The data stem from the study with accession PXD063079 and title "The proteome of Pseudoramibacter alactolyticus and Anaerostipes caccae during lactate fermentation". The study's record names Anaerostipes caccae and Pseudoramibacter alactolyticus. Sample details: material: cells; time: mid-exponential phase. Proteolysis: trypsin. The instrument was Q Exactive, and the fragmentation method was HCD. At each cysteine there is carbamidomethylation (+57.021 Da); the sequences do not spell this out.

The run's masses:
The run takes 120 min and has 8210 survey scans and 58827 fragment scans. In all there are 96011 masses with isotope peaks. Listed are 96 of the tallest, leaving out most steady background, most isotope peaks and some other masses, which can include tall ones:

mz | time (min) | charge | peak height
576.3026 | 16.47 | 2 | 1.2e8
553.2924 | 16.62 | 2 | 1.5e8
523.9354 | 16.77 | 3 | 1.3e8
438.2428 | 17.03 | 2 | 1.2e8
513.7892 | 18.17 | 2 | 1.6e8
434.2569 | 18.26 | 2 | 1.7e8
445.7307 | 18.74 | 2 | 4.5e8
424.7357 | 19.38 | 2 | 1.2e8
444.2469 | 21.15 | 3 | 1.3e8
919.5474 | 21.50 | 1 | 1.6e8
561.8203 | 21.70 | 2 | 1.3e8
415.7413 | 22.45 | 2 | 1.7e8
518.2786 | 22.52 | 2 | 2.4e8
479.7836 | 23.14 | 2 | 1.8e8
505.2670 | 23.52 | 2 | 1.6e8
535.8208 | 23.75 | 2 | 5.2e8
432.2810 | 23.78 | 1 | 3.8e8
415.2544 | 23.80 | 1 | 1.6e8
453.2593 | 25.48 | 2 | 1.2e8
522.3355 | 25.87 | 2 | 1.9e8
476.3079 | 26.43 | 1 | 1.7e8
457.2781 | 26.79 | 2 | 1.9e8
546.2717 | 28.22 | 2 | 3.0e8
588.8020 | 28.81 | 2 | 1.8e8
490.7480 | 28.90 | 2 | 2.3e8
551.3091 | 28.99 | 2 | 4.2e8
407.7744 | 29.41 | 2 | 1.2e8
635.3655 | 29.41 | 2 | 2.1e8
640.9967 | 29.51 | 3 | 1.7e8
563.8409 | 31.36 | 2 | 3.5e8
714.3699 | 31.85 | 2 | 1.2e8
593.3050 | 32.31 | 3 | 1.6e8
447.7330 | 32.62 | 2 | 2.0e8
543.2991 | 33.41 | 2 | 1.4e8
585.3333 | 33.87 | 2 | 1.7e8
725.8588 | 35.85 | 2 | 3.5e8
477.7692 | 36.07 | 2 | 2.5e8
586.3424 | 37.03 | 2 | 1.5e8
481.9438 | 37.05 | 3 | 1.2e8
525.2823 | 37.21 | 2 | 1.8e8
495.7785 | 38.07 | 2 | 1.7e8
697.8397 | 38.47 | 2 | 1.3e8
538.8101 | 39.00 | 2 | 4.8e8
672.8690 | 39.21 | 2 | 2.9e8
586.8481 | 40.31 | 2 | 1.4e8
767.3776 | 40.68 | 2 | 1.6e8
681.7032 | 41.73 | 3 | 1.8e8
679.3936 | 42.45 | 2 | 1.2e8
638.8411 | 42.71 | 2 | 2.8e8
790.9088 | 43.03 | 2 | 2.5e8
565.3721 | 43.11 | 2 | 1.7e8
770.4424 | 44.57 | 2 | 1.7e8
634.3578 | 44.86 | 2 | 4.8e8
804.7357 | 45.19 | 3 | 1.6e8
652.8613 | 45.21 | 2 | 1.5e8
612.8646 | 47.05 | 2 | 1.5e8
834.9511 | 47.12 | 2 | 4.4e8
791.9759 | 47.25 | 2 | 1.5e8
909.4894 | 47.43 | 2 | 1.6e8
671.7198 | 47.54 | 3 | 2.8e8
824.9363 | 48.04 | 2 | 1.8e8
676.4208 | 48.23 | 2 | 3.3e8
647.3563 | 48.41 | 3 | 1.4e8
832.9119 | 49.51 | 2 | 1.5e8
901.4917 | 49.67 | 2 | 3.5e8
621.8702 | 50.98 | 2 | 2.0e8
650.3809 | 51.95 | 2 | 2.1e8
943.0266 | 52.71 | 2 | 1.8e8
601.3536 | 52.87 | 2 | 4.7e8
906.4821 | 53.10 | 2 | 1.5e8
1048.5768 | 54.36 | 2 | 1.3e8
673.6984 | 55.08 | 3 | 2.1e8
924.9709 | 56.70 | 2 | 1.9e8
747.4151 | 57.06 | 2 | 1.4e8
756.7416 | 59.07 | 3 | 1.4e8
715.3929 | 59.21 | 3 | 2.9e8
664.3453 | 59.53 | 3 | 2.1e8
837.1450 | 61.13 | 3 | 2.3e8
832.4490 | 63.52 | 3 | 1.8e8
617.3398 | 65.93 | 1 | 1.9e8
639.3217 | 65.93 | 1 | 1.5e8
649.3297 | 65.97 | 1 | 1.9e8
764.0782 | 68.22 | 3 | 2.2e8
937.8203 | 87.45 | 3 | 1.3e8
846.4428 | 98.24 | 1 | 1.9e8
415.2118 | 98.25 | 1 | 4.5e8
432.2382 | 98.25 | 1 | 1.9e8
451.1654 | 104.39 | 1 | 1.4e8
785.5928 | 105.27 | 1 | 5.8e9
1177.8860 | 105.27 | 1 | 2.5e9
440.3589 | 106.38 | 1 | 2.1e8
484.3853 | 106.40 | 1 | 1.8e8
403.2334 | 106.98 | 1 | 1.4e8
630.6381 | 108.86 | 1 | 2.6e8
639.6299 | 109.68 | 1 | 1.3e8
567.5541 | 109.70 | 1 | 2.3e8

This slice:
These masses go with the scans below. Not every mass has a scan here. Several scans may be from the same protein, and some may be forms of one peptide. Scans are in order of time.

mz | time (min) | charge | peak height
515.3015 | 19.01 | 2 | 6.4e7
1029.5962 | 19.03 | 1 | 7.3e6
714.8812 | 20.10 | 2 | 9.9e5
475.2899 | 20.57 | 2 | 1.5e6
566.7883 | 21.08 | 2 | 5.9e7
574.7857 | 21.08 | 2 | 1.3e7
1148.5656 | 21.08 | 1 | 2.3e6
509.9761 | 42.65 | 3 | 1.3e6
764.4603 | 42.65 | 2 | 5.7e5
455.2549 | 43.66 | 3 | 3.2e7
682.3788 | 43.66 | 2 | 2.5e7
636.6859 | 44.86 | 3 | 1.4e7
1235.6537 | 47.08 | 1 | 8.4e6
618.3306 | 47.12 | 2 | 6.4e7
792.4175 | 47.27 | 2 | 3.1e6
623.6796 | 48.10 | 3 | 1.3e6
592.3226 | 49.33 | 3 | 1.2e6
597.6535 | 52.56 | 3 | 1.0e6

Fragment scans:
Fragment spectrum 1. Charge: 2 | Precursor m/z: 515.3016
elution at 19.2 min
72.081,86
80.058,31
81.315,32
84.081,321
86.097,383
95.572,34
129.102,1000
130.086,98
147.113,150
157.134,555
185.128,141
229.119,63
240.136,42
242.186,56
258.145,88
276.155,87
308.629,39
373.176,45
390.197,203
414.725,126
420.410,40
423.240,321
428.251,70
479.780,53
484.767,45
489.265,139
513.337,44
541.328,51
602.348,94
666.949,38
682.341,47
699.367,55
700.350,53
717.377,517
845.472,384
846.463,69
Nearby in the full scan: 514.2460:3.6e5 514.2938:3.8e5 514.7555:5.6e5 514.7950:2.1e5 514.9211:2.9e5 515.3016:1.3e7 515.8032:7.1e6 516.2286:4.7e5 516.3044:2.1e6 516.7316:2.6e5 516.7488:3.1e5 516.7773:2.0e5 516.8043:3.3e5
Peptide call: ALKDIVNEK
Confidence in the match: 0.99
What each peak is: y_1 147.113 | y_2 276.155 | y_3 390.197 | y_4 489.265 | y_5 602.348 | y_6 717.377 | y_7 845.472 | y_7^2 423.240 | y_8^2 479.780 | b_2 185.128 | b_4 428.251 | b_5 541.328 | y_1-H2O 129.102 | y_1-NH3 130.086 | y_2-H2O 258.145 | y_3-NH3 373.176 | y_6-H2O 699.367 | y_6-NH3 700.350 | y_7-NH3^2 414.725 | a_2 157.134 | a_5 513.337 | int. DI 229.119 | int. LK 242.186 | imm V 72.081 | imm K-NH3 84.081 | imm L/I 86.097

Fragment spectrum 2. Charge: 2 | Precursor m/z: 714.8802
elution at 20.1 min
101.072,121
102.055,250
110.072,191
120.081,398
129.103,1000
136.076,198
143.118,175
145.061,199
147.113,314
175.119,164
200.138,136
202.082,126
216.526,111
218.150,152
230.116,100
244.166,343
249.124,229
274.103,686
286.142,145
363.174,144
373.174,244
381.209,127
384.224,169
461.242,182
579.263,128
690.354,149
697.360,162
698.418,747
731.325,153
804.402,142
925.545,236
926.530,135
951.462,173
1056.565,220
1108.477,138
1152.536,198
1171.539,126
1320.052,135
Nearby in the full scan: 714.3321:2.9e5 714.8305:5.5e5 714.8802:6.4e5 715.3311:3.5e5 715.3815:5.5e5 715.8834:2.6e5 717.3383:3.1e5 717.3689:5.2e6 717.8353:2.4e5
Peptide call: SGEVMNIPASKAPK
Confidence in the match: 0.99
What each peak is: y_1 147.113 | y_2 244.166 | y_7 698.418 | y_9 925.545 | b_2 145.061 | b_3 274.103 | b_4 373.174 | y_1-H2O 129.103 | int. GEV 286.142 | int. PASK 384.224 | imm E 102.055

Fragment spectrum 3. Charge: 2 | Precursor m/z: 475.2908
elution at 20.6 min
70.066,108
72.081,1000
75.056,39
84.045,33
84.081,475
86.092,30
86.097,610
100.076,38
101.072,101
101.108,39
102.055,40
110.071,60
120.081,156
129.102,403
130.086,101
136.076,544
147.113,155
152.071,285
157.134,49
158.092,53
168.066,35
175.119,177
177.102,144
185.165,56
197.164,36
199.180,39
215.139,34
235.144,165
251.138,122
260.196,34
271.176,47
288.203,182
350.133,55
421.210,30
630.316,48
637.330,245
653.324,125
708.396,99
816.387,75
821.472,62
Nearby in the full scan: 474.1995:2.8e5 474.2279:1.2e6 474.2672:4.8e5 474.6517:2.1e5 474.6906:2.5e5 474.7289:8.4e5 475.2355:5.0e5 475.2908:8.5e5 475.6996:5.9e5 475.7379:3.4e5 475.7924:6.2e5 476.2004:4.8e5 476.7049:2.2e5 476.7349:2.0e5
Peptide call: KLYADVIK
Confidence in the match: 0.98
What each peak is: y_1 147.113 | y_2 260.196 | y_6 708.396 | y_7 821.472 | y_1-H2O 129.102 | y_1-NH3 130.086 | a_1 101.108 | int. YAD 350.133 | imm V 72.081 | imm K-NH3 84.081 | imm L/I 86.097 | imm Y 136.076

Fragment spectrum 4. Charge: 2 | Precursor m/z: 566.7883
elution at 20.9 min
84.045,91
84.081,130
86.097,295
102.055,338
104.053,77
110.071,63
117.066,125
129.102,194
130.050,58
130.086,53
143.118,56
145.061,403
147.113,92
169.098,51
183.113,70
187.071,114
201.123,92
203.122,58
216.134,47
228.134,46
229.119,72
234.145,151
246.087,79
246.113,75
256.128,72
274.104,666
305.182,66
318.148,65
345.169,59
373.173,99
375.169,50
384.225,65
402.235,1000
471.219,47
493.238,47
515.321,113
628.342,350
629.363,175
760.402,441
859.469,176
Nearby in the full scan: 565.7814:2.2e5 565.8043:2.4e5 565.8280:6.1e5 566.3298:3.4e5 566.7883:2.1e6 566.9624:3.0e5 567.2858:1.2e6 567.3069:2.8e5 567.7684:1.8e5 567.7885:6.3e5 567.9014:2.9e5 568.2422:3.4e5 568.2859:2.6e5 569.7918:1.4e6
Relative to scan 2, the neutral mass is about 296.18 Da lighter. Shared peaks include scan 2's b_2, b_3, b_4 and y_1. Moved by the same mass: that scan's y_7 to 402.235 (y_4 here), y_9 to 629.363 (y_6 here).
Peptide call: SGEVMNIPASK
Confidence in the match: 0.99
What each peak is: y_1 147.113 | y_2 234.145 | y_3 305.182 | y_4 402.235 | y_5 515.321 | y_6 629.363 | y_7 760.402 | y_8 859.469 | b_2 145.061 | b_3 274.104 | b_4 373.173 | y_1-H2O 129.102 | y_1-NH3 130.086 | y_2-H2O 216.134 | y_4-H2O 384.225 | a_2 117.066 | int. PA 169.098 | int. GE 187.071 | int. EV-CO 201.123 | int. NI 228.134 | int. EV 229.119 | int. PAS 256.128 | imm E-H2O 84.045 | imm K-NH3 84.081 | imm L/I 86.097 | imm E 102.055 | imm M 104.053

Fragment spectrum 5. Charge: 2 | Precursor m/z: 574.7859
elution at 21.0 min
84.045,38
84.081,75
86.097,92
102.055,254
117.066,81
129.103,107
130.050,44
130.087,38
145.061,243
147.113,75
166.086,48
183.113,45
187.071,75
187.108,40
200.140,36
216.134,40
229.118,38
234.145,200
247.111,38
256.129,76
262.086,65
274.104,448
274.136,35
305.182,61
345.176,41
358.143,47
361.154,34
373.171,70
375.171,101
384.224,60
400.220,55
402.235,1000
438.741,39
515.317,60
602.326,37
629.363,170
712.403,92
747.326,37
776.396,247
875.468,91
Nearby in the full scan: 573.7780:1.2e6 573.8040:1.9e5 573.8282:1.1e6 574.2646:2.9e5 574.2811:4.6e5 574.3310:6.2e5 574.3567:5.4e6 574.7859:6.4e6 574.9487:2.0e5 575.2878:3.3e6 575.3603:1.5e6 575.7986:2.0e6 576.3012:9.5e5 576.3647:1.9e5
Against scan 4, this peptide measures about 16.00 Da heavier. The peaks in common include that scan's b_3, b_4, y_1, y_2, y_3, y_4, y_5 and y_6. Shifted by that mass: that scan's y_7 to 776.396, y_8 to 875.468.
Peptide call: SGEVM(+15.99)NIPASK
Confidence in the match: 0.99
What each peak is: y_1 147.113 | y_2 234.145 | y_3 305.182 | y_4 402.235 | y_5 515.317 | y_6 629.363 | y_7 776.396 | y_8 875.468 | b_2 145.061 | b_3 274.104 | b_4 373.171 | b_7 747.326 | y_1-H2O 129.103 | y_1-NH3 130.087 | y_2-H2O 216.134 | y_4-H2O 384.224 | y_7-CH4SO 712.403 | a_2 117.066 | a_4 345.176 | int. GE 187.071 | int. EV 229.118 | int. VM(+15.99) 247.111 | int. PAS 256.129 | int. M(+15.99)N 262.086 | int. VM(+15.99)N 361.154 | int. M(+15.99)NI 375.171 | imm E-H2O 84.045 | imm K-NH3 84.081 | imm L/I 86.097 | imm E 102.055

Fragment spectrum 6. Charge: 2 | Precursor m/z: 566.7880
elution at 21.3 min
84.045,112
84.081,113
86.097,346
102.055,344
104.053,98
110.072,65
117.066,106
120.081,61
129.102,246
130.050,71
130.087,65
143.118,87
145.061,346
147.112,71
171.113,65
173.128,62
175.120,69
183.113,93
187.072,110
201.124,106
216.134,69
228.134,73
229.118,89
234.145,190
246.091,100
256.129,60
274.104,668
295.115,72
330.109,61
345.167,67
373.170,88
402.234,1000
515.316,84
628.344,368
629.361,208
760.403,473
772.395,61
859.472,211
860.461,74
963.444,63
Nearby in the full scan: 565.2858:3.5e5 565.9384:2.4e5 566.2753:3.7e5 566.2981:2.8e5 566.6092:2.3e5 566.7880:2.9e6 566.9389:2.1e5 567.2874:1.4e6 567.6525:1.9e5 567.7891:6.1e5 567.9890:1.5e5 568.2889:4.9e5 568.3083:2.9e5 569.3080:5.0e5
Same precursor as scan 4 and at about the same time. The peaks in common include scan 4's b_4, y_1, y_2, y_4, y_5, y_6, y_7 and y_8.
Peptide call: SGEVMNIPASK
Confidence in the match: 0.99
What each peak is: y_1 147.112 | y_2 234.145 | y_4 402.234 | y_5 515.316 | y_6 629.361 | y_7 760.403 | y_8 859.472 | b_2 145.061 | b_3 274.104 | b_4 373.170 | y_1-H2O 129.102 | y_1-NH3 130.087 | y_2-H2O 216.134 | a_2 117.066 | int. GE 187.072 | int. EV-CO 201.124 | int. NI 228.134 | int. EV 229.118 | int. MN 246.091 | int. PAS 256.129 | imm E-H2O 84.045 | imm K-NH3 84.081 | imm L/I 86.097 | imm E 102.055 | imm M 104.053

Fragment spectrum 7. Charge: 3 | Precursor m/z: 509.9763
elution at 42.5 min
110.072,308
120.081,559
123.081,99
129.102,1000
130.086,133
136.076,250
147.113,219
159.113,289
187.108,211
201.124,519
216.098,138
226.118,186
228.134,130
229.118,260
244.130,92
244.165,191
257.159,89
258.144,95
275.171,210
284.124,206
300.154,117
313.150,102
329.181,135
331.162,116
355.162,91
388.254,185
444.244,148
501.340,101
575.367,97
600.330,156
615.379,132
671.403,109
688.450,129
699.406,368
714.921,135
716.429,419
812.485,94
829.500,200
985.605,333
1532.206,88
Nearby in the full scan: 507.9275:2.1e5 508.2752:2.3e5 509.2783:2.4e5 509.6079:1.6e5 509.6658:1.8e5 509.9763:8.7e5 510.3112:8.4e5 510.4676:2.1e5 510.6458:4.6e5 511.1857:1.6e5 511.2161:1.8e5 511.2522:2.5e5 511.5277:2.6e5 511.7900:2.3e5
Peptide call: VSDKIGVITNLLQK
Confidence in the match: 0.99
What each peak is: y_1 147.113 | y_2 275.171 | y_3 388.254 | y_4 501.340 | y_5 615.379 | y_6 716.429 | y_7 829.500 | y_9 985.605 | y_12^2 671.403 | y_13^2 714.921 | b_2 187.108 | b_6 600.330 | b_7 699.406 | b_8 812.485 | y_1-H2O 129.102 | y_1-NH3 130.086 | y_2-H2O 257.159 | y_2-NH3 258.144 | b_3-H2O 284.124 | a_2 159.113 | int. TN 216.098 | int. NL 228.134 | int. DK 244.130 | int. SDK-H2O 313.150 | int. ITN 329.181 | int. SDK 331.162 | int. SDKI 444.244

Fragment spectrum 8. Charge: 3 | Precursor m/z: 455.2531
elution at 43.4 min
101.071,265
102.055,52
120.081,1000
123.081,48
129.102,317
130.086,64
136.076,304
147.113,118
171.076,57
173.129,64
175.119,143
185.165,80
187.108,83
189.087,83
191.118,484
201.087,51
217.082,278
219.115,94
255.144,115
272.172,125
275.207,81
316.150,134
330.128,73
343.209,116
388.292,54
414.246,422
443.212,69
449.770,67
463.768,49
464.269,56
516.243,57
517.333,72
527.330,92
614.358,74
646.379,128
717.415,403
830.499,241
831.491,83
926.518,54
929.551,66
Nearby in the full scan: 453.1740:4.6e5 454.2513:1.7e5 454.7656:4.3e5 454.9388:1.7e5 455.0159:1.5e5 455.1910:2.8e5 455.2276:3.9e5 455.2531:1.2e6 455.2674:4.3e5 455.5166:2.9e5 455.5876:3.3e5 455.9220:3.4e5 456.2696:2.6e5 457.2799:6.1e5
Peptide call: AFTDVIAEELKK
Confidence in the match: 0.99
What each peak is: y_1 147.113 | y_2 275.207 | y_3 388.292 | y_4 517.333 | y_5 646.379 | y_6 717.415 | y_7 830.499 | b_2 219.115 | y_1-H2O 129.102 | y_1-NH3 130.086 | b_5-H2O 516.243 | a_2 191.118 | int. TD-CO 189.087 | int. AE 201.087 | int. TD 217.082 | int. TDV 316.150 | int. AEE 330.128 | int. IAEE 443.212 | imm E 102.055 | imm F 120.081

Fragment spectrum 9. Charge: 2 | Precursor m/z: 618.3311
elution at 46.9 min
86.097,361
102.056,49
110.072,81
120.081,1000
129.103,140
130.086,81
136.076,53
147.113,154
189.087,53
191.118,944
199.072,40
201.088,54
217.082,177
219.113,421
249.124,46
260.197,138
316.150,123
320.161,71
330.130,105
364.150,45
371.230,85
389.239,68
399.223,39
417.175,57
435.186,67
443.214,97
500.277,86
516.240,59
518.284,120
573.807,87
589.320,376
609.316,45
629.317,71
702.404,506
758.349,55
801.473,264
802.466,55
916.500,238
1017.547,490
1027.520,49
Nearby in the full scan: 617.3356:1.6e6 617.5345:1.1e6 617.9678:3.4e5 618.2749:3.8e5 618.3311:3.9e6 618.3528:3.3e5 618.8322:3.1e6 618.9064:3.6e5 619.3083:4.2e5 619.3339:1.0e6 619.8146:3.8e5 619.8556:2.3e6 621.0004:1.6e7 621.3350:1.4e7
Relative to scan 8, this peptide measures about 128.09 Da lighter. Shared peaks include that scan's b_2 and y_1. Shifted by that mass: scan 8's y_3 to 260.197 (y_2 here), y_4 to 389.239 (y_3 here), y_5 to 518.284 (y_4 here), y_6 to 589.320 (y_5 here), y_7 to 702.404 (y_6 here).
Peptide call: AFTDVIAEELK
Confidence in the match: 0.99
What each peak is: y_1 147.113 | y_2 260.197 | y_3 389.239 | y_4 518.284 | y_5 589.320 | y_6 702.404 | y_7 801.473 | y_8 916.500 | y_9 1017.547 | b_2 219.113 | b_3 320.161 | b_4 435.186 | y_1-H2O 129.103 | y_1-NH3 130.086 | y_3-H2O 371.230 | y_4-H2O 500.277 | y_10-H2O^2 573.807 | b_4-H2O 417.175 | a_2 191.118 | int. TD-CO 189.087 | int. TD-H2O 199.072 | int. AE 201.088 | int. TD 217.082 | int. FT 249.124 | int. TDV 316.150 | int. AEE 330.130 | int. FTD 364.150 | int. DVIA 399.223 | int. IAEE 443.214 | imm L/I 86.097 | imm E 102.056 | imm F 120.081

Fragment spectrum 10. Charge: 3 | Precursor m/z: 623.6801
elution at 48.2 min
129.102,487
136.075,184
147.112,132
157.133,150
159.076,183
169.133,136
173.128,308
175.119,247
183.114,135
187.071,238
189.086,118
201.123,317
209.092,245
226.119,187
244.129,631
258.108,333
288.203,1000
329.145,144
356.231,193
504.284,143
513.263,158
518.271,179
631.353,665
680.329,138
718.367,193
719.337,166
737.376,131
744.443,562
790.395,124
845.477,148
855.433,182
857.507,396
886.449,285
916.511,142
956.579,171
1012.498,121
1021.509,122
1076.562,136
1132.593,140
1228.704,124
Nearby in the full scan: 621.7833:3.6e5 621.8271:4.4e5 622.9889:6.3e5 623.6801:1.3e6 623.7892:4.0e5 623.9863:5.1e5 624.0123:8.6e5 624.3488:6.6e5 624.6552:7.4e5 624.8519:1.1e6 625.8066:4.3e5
Peptide call: DAAAALQSGQVLLLQNTR
Confidence in the match: 0.99
What each peak is: y_1 175.119 | y_4 518.271 | y_5 631.353 | y_6 744.443 | y_7 857.507 | y_8 956.579 | y_11 1228.704 | b_2 187.071 | b_3 258.108 | b_4 329.145 | b_6 513.263 | b_11 1012.498 | a_2 159.076

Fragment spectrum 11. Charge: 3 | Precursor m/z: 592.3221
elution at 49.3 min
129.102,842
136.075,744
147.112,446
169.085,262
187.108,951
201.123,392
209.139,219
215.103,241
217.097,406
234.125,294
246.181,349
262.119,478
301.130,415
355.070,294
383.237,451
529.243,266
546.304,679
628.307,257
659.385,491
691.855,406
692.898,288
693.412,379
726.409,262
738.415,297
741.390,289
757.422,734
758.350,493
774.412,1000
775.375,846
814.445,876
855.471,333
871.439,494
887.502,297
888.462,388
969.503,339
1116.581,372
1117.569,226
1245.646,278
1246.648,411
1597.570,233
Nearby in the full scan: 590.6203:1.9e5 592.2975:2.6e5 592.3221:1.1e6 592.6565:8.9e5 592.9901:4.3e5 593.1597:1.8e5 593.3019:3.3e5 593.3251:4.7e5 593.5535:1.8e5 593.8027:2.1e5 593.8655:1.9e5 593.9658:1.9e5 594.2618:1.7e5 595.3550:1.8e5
Peptide call: FNEIRDILDIYHVK
Confidence in the match: 0.99
What each peak is: y_1 147.112 | y_2 246.181 | y_3 383.237 | y_4 546.304 | y_5 659.385 | y_6 774.412 | y_7 887.502 | y_11^2 692.898 | y_12^2 757.422 | y_13^2 814.445 | b_2 262.119 | b_6 775.375 | b_7 888.462 | b_9 1116.581 | y_1-H2O 129.102 | b_6-NH3 758.350 | b_7-NH3 871.439 | a_2 234.125 | int. YH 301.130 | int. DIYH 529.243 | imm Y 136.075

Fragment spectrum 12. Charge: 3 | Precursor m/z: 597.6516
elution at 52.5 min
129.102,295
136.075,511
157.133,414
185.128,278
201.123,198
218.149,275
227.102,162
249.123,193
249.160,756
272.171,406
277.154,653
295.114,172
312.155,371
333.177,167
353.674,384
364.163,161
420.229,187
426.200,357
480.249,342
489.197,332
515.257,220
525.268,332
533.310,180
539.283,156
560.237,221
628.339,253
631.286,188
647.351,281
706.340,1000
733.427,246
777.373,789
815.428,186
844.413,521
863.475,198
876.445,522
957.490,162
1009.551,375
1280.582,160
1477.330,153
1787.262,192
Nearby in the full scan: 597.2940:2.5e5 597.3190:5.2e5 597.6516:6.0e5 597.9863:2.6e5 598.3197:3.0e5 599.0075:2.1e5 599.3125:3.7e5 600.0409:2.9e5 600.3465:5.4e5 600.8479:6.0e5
Peptide call: LYLPVDNVVAPEFDAK picked at isotope +1
Confidence in the match: 0.99
What each peak is: y_2 218.149 | y_3 333.177 | y_4 480.249 | y_6 706.340 | y_6^2 353.674 | y_7 777.373 | y_8 876.445 | b_2 277.154 | b_7 815.428 | y_1-H2O 129.102 | y_2-NH3 201.123 | a_2 249.160 | int. PE 227.102 | int. PVD 312.155 | int. PVDN 426.200 | int. PEFD 489.197 | int. PVDNV 525.268 | int. PEFDA 560.237 | imm Y 136.075

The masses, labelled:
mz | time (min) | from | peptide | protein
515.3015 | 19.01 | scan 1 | ALKDIVNEK | hup
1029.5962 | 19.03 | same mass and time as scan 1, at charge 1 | ALKDIVNEK | hup
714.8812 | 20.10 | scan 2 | SGEVMNIPASKAPK | hup
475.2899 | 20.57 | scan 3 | KLYADVIK | pgk
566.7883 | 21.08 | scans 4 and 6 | SGEVMNIPASK | hup
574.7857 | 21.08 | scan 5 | SGEVM(+15.99)NIPASK | hup
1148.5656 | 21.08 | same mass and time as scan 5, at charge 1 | SGEVM(+15.99)NIPASK | hup
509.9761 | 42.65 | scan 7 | VSDKIGVITNLLQK | pgk
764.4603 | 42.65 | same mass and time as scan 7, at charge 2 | VSDKIGVITNLLQK | pgk
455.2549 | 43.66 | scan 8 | AFTDVIAEELKK | hup
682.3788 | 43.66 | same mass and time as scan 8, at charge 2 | AFTDVIAEELKK | hup
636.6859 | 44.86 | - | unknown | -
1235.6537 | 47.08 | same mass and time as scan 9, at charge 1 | AFTDVIAEELK | hup
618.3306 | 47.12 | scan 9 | AFTDVIAEELK | hup
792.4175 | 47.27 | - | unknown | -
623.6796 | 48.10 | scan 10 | DAAAALQSGQVLLLQNTR | pgk
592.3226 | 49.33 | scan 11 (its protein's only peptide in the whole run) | FNEIRDILDIYHVK | Uncharacterized protein (B0MDP9) (rests on one peptide)
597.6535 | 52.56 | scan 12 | LYLPVDNVVAPEFDAK picked at isotope +1 | pgk

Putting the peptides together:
- Scans 1, 2, 4, 5, 6, 8 and 9: 5 peptides of DNA-binding protein HU (hup, B0MEU3, Anaerostipes caccae). These scans cover residues 27-38, 65-78 and 84-92 of its 92 residues.
- Scans 3, 7, 10 and 12: 4 peptides of Phosphoglycerate kinase (pgk, E6MEK8, Pseudoramibacter alactolyticus). These scans cover residues 103-120, 200-213, 262-277 and 303-310 of its 395 residues.